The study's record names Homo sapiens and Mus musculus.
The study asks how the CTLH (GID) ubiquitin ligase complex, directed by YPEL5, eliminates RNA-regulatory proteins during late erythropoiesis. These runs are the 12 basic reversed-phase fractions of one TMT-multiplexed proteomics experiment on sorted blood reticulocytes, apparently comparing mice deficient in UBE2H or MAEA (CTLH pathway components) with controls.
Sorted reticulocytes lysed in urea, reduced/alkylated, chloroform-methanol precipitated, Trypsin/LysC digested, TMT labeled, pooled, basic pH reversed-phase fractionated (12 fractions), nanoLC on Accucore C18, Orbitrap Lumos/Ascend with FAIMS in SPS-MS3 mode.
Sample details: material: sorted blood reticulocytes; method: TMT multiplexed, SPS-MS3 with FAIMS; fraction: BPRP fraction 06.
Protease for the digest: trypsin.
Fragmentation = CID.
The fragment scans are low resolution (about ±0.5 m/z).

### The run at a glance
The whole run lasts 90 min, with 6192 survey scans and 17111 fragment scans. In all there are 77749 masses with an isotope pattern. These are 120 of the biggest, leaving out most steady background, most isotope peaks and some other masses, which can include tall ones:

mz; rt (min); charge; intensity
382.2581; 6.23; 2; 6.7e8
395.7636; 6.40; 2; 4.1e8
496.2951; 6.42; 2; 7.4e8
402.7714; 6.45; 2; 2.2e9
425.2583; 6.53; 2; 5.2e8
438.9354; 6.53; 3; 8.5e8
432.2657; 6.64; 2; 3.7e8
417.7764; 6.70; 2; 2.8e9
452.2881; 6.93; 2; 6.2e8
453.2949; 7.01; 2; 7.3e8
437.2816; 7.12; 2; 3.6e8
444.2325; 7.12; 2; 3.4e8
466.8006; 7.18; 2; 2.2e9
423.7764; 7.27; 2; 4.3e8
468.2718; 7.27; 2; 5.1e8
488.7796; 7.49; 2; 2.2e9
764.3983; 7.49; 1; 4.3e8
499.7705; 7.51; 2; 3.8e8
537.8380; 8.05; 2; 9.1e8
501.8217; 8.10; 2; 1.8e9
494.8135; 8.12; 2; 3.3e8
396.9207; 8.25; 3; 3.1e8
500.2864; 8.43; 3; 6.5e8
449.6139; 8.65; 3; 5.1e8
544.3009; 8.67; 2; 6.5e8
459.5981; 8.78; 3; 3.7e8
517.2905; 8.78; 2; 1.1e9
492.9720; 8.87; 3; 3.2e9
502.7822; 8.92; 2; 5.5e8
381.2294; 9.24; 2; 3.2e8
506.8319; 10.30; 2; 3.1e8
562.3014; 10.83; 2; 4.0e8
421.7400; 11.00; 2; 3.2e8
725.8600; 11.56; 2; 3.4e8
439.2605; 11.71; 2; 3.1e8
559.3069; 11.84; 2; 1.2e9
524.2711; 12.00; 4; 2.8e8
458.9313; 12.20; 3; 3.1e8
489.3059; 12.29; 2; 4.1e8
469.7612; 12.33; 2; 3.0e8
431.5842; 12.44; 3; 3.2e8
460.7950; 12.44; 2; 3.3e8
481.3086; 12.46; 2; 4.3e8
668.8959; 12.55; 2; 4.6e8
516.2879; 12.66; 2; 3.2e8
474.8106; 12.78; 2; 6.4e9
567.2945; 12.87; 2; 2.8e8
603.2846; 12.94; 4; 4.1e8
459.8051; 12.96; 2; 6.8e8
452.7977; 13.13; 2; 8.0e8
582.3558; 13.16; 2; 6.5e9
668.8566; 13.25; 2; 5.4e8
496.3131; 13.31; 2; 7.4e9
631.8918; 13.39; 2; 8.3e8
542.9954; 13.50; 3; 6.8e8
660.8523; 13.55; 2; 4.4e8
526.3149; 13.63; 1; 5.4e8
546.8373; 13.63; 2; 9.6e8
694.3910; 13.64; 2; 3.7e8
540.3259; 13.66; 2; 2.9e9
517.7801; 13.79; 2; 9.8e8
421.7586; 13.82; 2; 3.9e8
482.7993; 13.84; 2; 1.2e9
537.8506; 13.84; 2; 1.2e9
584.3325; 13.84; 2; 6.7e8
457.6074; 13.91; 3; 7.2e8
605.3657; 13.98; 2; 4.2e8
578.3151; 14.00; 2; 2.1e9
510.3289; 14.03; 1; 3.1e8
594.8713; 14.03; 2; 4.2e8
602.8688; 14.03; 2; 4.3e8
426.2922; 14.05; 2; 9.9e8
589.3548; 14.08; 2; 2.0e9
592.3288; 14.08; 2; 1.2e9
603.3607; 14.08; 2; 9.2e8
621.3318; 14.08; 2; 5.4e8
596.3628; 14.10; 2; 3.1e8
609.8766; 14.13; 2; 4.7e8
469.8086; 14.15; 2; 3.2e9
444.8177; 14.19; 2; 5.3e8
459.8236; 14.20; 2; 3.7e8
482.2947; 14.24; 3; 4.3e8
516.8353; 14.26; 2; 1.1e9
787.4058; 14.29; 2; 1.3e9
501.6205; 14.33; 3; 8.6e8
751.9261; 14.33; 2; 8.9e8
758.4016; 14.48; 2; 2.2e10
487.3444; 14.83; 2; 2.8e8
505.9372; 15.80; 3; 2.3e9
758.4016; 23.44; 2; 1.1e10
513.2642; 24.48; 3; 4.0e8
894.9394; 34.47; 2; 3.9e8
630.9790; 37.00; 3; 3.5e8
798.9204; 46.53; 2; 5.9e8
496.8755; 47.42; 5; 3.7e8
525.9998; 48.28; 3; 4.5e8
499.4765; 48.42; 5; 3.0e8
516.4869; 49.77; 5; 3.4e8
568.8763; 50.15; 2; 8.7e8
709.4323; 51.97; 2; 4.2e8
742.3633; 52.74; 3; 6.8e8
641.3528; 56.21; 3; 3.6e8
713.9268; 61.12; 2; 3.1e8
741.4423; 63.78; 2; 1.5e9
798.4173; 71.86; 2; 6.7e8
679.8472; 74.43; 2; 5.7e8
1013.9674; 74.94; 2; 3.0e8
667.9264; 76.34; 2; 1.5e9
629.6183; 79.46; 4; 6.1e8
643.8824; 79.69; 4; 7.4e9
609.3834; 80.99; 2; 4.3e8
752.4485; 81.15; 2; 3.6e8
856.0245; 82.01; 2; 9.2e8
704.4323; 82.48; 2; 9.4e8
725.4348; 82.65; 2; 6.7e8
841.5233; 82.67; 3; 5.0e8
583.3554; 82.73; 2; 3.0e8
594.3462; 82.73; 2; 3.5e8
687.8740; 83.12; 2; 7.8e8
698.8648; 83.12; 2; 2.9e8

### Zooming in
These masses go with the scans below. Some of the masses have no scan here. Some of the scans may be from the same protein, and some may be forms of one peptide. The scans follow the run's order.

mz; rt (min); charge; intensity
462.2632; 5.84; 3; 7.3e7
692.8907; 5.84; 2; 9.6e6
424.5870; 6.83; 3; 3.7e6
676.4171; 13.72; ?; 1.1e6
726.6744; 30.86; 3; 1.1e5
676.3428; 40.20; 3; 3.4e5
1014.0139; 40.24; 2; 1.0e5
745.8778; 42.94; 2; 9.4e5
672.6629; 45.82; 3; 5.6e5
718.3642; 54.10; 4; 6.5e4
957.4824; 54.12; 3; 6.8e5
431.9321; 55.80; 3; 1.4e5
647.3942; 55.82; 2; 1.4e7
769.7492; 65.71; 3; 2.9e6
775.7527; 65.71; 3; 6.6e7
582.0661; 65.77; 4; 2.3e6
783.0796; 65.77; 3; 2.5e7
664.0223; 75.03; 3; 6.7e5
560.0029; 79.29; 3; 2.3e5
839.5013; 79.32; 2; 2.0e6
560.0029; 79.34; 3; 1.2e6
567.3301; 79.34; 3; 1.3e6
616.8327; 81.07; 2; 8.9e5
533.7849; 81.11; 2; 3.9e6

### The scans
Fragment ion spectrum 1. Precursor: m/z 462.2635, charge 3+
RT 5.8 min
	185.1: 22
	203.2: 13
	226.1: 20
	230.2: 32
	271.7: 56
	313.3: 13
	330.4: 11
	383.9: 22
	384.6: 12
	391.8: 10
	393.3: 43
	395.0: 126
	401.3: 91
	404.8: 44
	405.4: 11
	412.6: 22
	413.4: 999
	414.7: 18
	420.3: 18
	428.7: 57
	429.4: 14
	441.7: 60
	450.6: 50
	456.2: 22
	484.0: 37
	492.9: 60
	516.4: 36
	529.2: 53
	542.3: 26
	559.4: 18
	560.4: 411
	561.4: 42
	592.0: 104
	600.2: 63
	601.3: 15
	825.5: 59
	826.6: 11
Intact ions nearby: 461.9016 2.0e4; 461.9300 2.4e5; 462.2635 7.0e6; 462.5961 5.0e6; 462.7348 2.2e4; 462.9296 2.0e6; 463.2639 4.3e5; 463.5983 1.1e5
Labelled peaks: 401.3: y_3 +PER | 529.2: y_4 +Q | 600.2: y_5 +A | 825.5: y_7 +PQ | 413.4: y_7²⁺ | 592.0: y_8²⁺ +K[+229.1629] | 395.0: y_8³⁺ | 560.4: b_3 +TTK[+229.1629] | 393.3: b_5²⁺ +PQ | 492.9: b_7²⁺ +AQ | 185.1: b_2-H2O | 542.3: b_3-H2O | 484.0: b_7-H2O²⁺ | 561.4: b_3 M+1 | 601.3: y_5 M+1 | 826.6: y_7 M+1
Plausible peptides: {"TTK[+229.1629]PQAQPER": "confident, 99%"}
From: Ferrochelatase, mitochondrial (Fech, P22315)

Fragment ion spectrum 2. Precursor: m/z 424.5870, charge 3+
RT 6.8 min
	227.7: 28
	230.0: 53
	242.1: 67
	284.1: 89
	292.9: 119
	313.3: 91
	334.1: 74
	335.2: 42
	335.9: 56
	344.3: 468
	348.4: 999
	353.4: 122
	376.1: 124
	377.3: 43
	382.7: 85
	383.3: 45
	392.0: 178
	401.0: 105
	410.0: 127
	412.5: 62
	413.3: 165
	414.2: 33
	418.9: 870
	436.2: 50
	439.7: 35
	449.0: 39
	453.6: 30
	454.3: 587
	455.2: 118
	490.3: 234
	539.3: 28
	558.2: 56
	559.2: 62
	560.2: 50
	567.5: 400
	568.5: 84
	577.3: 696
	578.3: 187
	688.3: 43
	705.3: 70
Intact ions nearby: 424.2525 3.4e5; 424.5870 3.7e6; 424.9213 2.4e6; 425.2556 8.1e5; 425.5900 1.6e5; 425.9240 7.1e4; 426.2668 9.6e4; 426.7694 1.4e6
Labelled peaks: 376.1: y_1 +K[+229.1629] | 490.3: y_2 +N | 577.3: y_3 +S | 705.3: y_4 +Q | 353.4: y_4²⁺ | 410.0: y_5²⁺ +I | 454.3: b_2 +[+229.1629]-SH | 227.7: b_2²⁺ | 567.5: b_3 +I | 284.1: b_3²⁺ | 348.4: b_4²⁺ +Q | 392.0: b_5²⁺ +S | 559.2: y_3-H2O | 344.3: y_4-H2O²⁺ | 436.2: b_2-H2O | 382.7: b_5-H2O²⁺ | 539.3: a_3 | 418.9: parent-H2O³⁺ | 377.3: y_1 M+1 | 455.2: b_2 M+1 | 568.5: b_3 M+1 | 578.3: y_3 M+1
Plausible peptides: {"[+229.1629]-SHIQSNK[+229.1629]": "confident, 98%"}
From: Ferrochelatase, mitochondrial (Fech, P22315)

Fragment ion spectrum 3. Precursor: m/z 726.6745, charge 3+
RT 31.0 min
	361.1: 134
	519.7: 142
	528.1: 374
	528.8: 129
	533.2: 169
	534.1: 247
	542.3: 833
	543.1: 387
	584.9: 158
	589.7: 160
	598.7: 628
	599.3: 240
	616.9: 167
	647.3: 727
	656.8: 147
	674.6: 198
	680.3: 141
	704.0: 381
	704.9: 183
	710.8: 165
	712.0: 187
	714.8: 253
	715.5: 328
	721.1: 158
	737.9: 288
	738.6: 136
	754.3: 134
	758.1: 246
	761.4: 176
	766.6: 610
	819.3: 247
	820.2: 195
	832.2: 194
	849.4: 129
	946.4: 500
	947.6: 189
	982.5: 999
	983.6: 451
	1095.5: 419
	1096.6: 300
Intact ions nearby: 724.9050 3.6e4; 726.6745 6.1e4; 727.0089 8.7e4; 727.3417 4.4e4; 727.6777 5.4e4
Labelled peaks: 361.1: y_3 +GER | 819.3: y_7 | 982.5: y_8 +Y | 1095.5: y_9 +L | 616.9: y_10²⁺ +H | 766.6: y_14²⁺ | 647.3: b_4 | 761.4: b_6 +GG | 832.2: b_7 +A | 946.4: b_8 +N | 542.3: b_9²⁺ +H | 598.7: b_10²⁺ +L | 680.3: b_11²⁺ +Y | 533.2: b_9-H2O²⁺ | 589.7: b_10-H2O²⁺ | 704.0: y_6 or b_5 | 737.9: y_13²⁺ or b_12²⁺ | 947.6: b_8 M+1 | 983.6: y_8 M+1 | 1096.6: y_9 M+1
Plausible peptides: {"[+229.1629]-AC[+57.0215]ADGGANHLYDLTEGER": "confident, 99%"}
From: Thiamine pyrophosphokinase 1 (Tpk1, Q9R0M5)

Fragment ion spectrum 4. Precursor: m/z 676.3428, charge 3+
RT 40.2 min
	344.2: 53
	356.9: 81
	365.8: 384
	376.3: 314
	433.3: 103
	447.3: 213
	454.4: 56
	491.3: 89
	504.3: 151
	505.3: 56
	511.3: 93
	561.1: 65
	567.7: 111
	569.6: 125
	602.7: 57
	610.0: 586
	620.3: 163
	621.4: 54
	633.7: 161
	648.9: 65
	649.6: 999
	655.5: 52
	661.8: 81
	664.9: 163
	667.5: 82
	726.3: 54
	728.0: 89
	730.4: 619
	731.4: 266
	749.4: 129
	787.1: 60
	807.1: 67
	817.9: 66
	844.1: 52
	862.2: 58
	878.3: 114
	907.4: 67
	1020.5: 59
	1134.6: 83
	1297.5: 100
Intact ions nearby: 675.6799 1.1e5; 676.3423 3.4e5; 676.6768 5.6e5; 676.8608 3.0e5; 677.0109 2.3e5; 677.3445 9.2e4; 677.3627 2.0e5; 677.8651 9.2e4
Labelled peaks: 376.3: y_1 +K[+229.1629] | 730.4: y_4 +PEQ | 365.8: y_4²⁺ | 447.3: y_5²⁺ +Y | 561.1: y_7²⁺ +LN | 907.4: b_6 | 454.4: b_6²⁺ | 1020.5: b_7 +L | 1134.6: b_8 +N | 567.7: b_8²⁺ | 1297.5: b_9 +Y | 649.6: b_9²⁺ | 504.3: y_2 or y_6²⁺ | 731.4: y_4 M+1
Plausible peptides: {"[+229.1629]-GDFDENLNYPEQK[+229.1629]": "probable, 90%"}

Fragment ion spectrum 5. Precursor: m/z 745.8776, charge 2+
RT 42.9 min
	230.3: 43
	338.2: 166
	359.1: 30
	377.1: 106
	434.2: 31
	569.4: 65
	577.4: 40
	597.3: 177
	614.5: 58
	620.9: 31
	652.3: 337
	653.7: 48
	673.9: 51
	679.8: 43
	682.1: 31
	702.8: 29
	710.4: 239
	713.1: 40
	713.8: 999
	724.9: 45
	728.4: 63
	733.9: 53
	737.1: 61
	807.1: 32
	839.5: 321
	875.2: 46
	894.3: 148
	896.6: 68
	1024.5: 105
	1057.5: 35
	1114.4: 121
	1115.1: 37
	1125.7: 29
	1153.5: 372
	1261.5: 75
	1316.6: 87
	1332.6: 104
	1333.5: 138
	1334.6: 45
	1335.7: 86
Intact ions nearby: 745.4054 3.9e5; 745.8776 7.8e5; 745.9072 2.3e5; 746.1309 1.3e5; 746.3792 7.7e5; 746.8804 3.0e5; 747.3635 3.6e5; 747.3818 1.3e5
Labelled peaks: 338.2: y_2 +YR | 652.3: y_5 +GQE | 894.3: y_7 +LE | 1057.5: y_8 +Y | 1114.4: y_9 +G | 377.1: b_1 +[+229.1629]-F | 434.2: b_2 +G | 597.3: b_3 +Y | 710.4: b_4 +L | 839.5: b_5 +E | 896.6: b_6 +G | 1024.5: b_7 +Q | 1153.5: b_8 +E | 1316.6: b_9 +Y | 569.4: a_3 | 737.1: parent-H2O²⁺
Plausible peptides: {"[+229.1629]-FGYLEGQEYR": "confident, 99%"}
From: Non-lysosomal glucosylceramidase (Gba2, Q69ZF3)

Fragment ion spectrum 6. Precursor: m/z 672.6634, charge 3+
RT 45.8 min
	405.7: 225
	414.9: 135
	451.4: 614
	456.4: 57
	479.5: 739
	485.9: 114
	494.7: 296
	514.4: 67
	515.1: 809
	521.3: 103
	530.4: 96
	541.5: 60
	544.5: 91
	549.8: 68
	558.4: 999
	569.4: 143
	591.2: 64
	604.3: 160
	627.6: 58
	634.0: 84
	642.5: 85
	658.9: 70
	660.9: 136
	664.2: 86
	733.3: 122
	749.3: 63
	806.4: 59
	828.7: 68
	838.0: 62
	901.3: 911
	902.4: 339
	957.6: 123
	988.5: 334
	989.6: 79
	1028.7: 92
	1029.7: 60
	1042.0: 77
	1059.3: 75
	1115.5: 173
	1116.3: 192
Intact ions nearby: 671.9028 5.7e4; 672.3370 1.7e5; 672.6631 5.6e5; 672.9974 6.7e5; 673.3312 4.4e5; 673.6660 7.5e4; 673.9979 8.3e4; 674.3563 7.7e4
Labelled peaks: 604.3: y_4 | 733.3: y_5 +E | 901.3: y_7 +PA | 451.4: y_7²⁺ | 988.5: y_8 +S | 494.7: y_8²⁺ | 1059.3: y_9 +A | 530.4: y_9²⁺ | 456.4: b_2 +[+229.1629]-LI | 569.4: b_3 +I | 414.9: b_6²⁺ +TSA | 957.6: b_7 +E | 479.5: b_7²⁺ | 1028.7: b_8 +A | 515.1: b_8²⁺ | 1115.5: b_9 +S | 558.4: b_9²⁺ | 485.9: y_8-H2O²⁺ | 521.3: y_9-H2O²⁺ | 541.5: a_3 | 642.5: b_11²⁺ or a_4 | 902.4: y_7 M+1 | 989.6: y_8 M+1 | 1029.7: b_8 M+1
Plausible peptides: {"[+229.1629]-LIITSAEASPAEC[+57.0215]C[+57.0215]QH": "confident, 99%"}
From: GTPase-activating protein and VPS9 domain-containing protein 1 (Gapvd1, Q6PAR5)

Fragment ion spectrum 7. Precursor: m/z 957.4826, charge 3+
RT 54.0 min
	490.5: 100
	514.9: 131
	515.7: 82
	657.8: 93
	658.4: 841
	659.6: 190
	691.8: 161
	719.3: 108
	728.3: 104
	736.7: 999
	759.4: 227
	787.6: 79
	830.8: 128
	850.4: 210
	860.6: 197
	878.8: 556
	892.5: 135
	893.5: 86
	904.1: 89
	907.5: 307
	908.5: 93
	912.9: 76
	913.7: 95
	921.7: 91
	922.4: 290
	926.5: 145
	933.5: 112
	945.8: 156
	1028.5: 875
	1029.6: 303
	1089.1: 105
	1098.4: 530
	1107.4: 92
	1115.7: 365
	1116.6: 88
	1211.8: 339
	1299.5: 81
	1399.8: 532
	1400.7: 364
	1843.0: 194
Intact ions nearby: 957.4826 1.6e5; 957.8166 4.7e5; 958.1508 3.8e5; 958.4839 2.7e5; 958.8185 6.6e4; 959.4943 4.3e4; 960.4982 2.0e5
Labelled peaks: 490.5: y_2 +NK[+229.1629] | 658.4: y_4 +PA | 759.4: y_5 +T | 860.6: y_6 +T | 1028.5: y_8 +PA | 514.9: y_8²⁺ | 1115.7: y_9 +S | 736.7: y_12²⁺ +PQM | 830.8: y_14²⁺ +ST | 719.3: b_5 | 850.4: b_6 +M | 1211.8: b_9 +TPY | 1399.8: b_11 +ST | 878.8: b_14²⁺ +PQM | 1843.0: b_15 +S | 922.4: b_15²⁺ | 1107.4: b_19²⁺ | 933.5: b_7-H2O | 912.9: b_15-H2O²⁺ | 1098.4: b_19-H2O²⁺ | 659.6: y_4 M+1 | 1029.6: y_8 M+1 | 1116.6: y_9 M+1 | 1400.7: b_11 M+1
Plausible peptides: {"[+229.1629]-SSSLDMTPYSTPQMSPATTPANK[+229.1629]": "probable, 90%"}
From: GTPase-activating protein and VPS9 domain-containing protein 1 (Gapvd1, Q6PAR5)

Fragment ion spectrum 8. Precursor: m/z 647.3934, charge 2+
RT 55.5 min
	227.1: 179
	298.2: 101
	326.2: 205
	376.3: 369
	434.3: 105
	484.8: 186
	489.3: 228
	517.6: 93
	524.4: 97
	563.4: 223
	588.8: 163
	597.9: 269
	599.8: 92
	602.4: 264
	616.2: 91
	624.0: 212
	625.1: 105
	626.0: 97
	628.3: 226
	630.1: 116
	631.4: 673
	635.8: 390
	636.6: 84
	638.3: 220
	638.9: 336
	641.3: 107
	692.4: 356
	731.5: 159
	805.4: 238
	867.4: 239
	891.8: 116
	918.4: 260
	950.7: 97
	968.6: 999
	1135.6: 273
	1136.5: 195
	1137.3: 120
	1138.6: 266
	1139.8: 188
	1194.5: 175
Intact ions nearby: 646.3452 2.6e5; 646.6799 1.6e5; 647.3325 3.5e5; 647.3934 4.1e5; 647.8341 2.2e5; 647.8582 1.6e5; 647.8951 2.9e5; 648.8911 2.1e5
Labelled peaks: 376.3: y_1 +K[+229.1629] | 489.3: y_2 +I | 602.4: y_3 +I | 731.5: y_4 +E | 434.3: b_2 +[+229.1629]-GF | 563.4: b_3 +E | 692.4: b_4 +E | 805.4: b_5 +I | 918.4: b_6 +I | 638.3: parent-H2O²⁺
Plausible peptides: {"[+229.1629]-GFEEIIK[+229.1629]": "confident, 98%"}
From: Mitochondrial import receptor subunit TOM70 (Tomm70, Q9CZW5)

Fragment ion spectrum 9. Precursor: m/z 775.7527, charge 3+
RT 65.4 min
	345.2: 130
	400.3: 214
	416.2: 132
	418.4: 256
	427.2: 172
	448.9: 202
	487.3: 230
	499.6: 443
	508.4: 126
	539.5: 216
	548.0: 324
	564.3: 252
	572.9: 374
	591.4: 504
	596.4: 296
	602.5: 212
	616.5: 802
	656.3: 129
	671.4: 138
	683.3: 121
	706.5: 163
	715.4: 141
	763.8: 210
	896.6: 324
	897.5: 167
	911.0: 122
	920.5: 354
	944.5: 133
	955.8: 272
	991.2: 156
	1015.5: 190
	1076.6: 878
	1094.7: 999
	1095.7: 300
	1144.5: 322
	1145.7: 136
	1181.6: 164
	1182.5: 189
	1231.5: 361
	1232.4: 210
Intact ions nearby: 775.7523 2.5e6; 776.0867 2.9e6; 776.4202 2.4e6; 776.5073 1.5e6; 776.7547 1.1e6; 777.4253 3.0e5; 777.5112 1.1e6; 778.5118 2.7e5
Labelled peaks: 345.2: y_3 +GIR | 416.2: y_4 +A | 487.3: y_5 +A | 671.4: y_7 +AL | 896.6: y_9 +PQ | 448.9: y_9²⁺ | 499.6: y_10²⁺ +T | 1094.7: y_11 +P | 548.0: y_11²⁺ | 1181.6: y_12 +S | 591.4: y_12²⁺ | 400.3: b_2 +[+229.1629]-GL | 596.4: b_4 +PV | 683.3: b_5 +S | 944.5: b_7 +C[+57.0215]T | 1015.5: b_8 +A | 508.4: b_8²⁺ | 1144.5: b_9 +E | 572.9: b_9²⁺ | 1231.5: b_10 +S | 616.5: b_10²⁺ | 715.4: b_12²⁺ +PT | 763.8: b_13²⁺ +P | 920.5: b_16²⁺ +QAL | 955.8: b_17²⁺ +A | 991.2: b_18²⁺ +A | 706.5: b_12-H2O²⁺ | 911.0: b_16-H2O²⁺ | 897.5: y_9 M+1 | 1095.7: y_11 M+1 | 1145.7: b_9 M+1 | 1232.4: b_10 M+1
Plausible peptides: {"[+229.1629]-GLPVSC[+57.0215]TAESPTPQALAAGIR": "confident, 99%"}
From: Uroporphyrinogen-III synthase (Uros, P51163)

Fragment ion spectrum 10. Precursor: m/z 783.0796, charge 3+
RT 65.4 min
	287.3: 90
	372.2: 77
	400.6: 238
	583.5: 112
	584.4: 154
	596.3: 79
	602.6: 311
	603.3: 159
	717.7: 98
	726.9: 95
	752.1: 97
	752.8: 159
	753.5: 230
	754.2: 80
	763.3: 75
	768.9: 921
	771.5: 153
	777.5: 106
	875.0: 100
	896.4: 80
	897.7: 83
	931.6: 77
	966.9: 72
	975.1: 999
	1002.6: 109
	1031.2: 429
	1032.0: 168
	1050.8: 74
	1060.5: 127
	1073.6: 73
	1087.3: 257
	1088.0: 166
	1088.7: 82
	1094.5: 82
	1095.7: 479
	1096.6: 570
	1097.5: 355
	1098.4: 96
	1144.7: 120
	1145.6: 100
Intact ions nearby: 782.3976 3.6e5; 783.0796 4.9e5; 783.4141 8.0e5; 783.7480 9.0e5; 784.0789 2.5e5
Labelled peaks: nothing assigned
Plausible peptides: no confident match

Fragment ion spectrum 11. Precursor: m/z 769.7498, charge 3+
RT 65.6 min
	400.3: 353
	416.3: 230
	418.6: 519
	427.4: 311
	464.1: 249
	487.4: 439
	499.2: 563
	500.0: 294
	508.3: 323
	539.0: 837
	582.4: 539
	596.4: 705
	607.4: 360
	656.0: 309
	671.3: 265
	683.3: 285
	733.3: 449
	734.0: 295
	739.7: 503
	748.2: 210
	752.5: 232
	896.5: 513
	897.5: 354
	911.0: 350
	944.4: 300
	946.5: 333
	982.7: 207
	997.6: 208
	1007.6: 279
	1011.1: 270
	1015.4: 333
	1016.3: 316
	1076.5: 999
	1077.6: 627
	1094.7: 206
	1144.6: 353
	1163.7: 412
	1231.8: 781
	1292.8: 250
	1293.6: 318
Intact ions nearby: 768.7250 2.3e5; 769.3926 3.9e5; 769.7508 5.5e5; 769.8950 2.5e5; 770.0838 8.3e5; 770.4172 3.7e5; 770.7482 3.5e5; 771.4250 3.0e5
Labelled peaks: nothing assigned
Plausible peptides: none found

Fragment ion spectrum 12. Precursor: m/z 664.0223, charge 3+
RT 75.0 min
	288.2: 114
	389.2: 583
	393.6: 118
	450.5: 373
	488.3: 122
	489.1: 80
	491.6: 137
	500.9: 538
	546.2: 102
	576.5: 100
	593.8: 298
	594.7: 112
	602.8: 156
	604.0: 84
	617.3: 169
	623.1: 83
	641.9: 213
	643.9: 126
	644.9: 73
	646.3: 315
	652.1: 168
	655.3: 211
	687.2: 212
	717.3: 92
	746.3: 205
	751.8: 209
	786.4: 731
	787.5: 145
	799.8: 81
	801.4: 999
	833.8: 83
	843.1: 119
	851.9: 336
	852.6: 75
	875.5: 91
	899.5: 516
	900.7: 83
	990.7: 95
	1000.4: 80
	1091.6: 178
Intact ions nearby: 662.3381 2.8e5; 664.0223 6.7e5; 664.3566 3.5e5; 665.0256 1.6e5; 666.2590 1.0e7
Labelled peaks: 288.2: y_2 +LR | 389.2: y_3 +T | 488.3: y_4 +V | 617.3: y_5 +E | 746.3: y_6 +E | 875.5: y_7 +E | 1091.6: y_9 +TD | 546.2: y_9²⁺ | 602.8: y_10²⁺ +L | 852.6: y_15²⁺ | 786.4: b_6 | 899.5: b_7 +L | 450.5: b_7²⁺ | 1000.4: b_8 +T | 500.9: b_8²⁺ | 623.1: b_10²⁺ +DE | 751.8: b_12²⁺ +EE | 801.4: b_13²⁺ +V | 851.9: b_14²⁺ +T | 593.8: y_10-H2O²⁺ | 843.1: b_14-H2O²⁺ | 687.2: b_5 or b_11²⁺ | 787.5: b_6 M+1 | 900.7: b_7 M+1
Plausible peptides: {"[+229.1629]-GTLDAVLTDEEEVTLR": "confident, 99%"}
From: eEF1A lysine and N-terminal methyltransferase (Mettl13, Q91YR5)

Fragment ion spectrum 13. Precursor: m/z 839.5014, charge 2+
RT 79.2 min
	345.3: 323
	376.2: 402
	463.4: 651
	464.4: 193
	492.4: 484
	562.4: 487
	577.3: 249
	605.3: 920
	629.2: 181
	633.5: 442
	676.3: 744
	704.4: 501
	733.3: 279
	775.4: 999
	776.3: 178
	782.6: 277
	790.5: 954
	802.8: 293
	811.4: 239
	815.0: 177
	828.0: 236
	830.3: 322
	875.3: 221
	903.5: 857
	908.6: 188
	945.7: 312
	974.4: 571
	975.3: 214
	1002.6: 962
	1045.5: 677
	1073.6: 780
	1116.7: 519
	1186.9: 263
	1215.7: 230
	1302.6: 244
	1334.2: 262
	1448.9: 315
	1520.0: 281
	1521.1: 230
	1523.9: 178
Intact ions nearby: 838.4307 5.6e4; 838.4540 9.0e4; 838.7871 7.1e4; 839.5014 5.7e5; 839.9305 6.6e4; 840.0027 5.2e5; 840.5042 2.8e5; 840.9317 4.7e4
Labelled peaks: 376.2: y_1 +K[+229.1629] | 463.4: y_2 +S | 562.4: y_3 +V | 633.5: y_4 +A | 704.4: y_5 +A | 775.4: y_6 +A | 945.7: y_8 +GI | 1002.6: y_9 +G | 1073.6: y_10 +A | 1186.9: y_11 +L | 345.3: b_1 +[+229.1629]-D | 492.4: b_2 +F | 605.3: b_3 +L | 676.3: b_4 +A | 733.3: b_5 +G | 790.5: b_6 +G | 903.5: b_7 +I | 974.4: b_8 +A | 1045.5: b_9 +A | 1116.7: b_10 +A | 1215.7: b_11 +V | 1302.6: b_12 +S | 577.3: a_3 | 830.3: parent-H2O²⁺ | 776.3: y_6 M+1 | 975.3: b_8 M+1
Plausible peptides: {"[+229.1629]-DFLAGGIAAAVSK[+229.1629]": "confident, 99%"}
From: ADP/ATP translocase 1 (Slc25a4, P48962)

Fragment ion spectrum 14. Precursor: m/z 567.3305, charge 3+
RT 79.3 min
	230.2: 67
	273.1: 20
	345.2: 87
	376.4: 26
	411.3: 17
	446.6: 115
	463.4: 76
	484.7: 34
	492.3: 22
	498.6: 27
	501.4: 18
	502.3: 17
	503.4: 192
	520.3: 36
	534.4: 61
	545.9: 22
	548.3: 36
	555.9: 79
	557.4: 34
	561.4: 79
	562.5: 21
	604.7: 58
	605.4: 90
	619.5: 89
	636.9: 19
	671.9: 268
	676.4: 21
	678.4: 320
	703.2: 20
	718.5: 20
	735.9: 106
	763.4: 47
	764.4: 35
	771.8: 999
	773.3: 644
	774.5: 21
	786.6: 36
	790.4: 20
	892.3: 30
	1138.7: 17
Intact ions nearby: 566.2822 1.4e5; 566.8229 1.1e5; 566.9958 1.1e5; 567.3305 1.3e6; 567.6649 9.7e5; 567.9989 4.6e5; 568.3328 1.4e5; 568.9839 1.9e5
Labelled peaks: nothing assigned
Plausible peptides: no reliable match

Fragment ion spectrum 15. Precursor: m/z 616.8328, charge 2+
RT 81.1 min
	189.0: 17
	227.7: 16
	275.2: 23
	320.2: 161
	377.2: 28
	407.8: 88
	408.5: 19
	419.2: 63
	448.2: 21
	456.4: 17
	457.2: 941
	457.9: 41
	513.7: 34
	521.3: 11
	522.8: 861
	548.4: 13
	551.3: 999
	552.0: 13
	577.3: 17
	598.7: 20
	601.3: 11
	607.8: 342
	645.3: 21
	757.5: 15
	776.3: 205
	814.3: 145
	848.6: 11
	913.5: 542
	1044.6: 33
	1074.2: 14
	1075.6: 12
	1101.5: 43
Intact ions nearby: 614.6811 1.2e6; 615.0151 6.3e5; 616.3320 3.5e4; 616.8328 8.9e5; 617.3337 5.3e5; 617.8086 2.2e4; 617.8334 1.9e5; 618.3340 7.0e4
Labelled peaks: 320.2: y_3 +MGL | 419.2: y_4 +V | 776.3: y_7 +PME | 457.2: b_3 +[+229.1629]-AGV | 814.3: b_6 +PME | 913.5: b_7 +V | 1044.6: b_8 +M | 1101.5: b_9 +G | 607.8: parent-H2O²⁺
Plausible peptides: {"[+229.1629]-AGVPMEVMGL": "confident, 99%"}
From: 26S proteasome non-ATPase regulatory subunit 14 (Psmd14, O35593)

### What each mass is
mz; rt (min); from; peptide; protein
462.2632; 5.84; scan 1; TTK[+229.1629]PQAQPER; Fech
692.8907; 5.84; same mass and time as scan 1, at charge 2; TTK[+229.1629]PQAQPER; Fech
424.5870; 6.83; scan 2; [+229.1629]-SHIQSNK[+229.1629]; Fech
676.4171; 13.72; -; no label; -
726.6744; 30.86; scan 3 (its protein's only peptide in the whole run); [+229.1629]-AC[+57.0215]ADGGANHLYDLTEGER; Tpk1 (rests on one peptide)
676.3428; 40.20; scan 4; [+229.1629]-GDFDENLNYPEQK[+229.1629]; -
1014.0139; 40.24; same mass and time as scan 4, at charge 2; [+229.1629]-GDFDENLNYPEQK[+229.1629]; -
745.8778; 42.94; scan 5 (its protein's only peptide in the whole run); [+229.1629]-FGYLEGQEYR; Gba2 (rests on one peptide)
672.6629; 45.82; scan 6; [+229.1629]-LIITSAEASPAEC[+57.0215]C[+57.0215]QH; Gapvd1
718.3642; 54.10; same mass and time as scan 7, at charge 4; [+229.1629]-SSSLDMTPYSTPQMSPATTPANK[+229.1629]; Gapvd1
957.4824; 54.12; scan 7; [+229.1629]-SSSLDMTPYSTPQMSPATTPANK[+229.1629]; Gapvd1
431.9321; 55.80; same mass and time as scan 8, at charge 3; [+229.1629]-GFEEIIK[+229.1629]; Tomm70
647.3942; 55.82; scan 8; [+229.1629]-GFEEIIK[+229.1629]; Tomm70
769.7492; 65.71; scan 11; no label; -
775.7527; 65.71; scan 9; [+229.1629]-GLPVSC[+57.0215]TAESPTPQALAAGIR; Uros
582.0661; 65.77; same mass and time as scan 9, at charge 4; [+229.1629]-GLPVSC[+57.0215]TAESPTPQALAAGIR; Uros
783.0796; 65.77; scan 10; no label; -
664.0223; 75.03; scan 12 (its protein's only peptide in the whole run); [+229.1629]-GTLDAVLTDEEEVTLR; Mettl13 (rests on one peptide)
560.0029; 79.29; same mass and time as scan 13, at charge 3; [+229.1629]-DFLAGGIAAAVSK[+229.1629]; Slc25a4
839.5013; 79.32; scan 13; [+229.1629]-DFLAGGIAAAVSK[+229.1629]; Slc25a4
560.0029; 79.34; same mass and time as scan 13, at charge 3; [+229.1629]-DFLAGGIAAAVSK[+229.1629]; Slc25a4
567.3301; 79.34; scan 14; no label; -
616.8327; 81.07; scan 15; [+229.1629]-AGVPMEVMGL; Psmd14
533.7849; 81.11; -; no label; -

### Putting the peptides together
- Scans 1 and 2: 2 peptides of Ferrochelatase, mitochondrial (Fech, P22315). These scans cover residues 54-63 and 386-392 of its 422 residues.
- Scans 6 and 7: 2 peptides of GTPase-activating protein and VPS9 domain-containing protein 1 (Gapvd1, Q6PAR5). These scans cover residues 58-73 and 452-474 of its 1458 residues.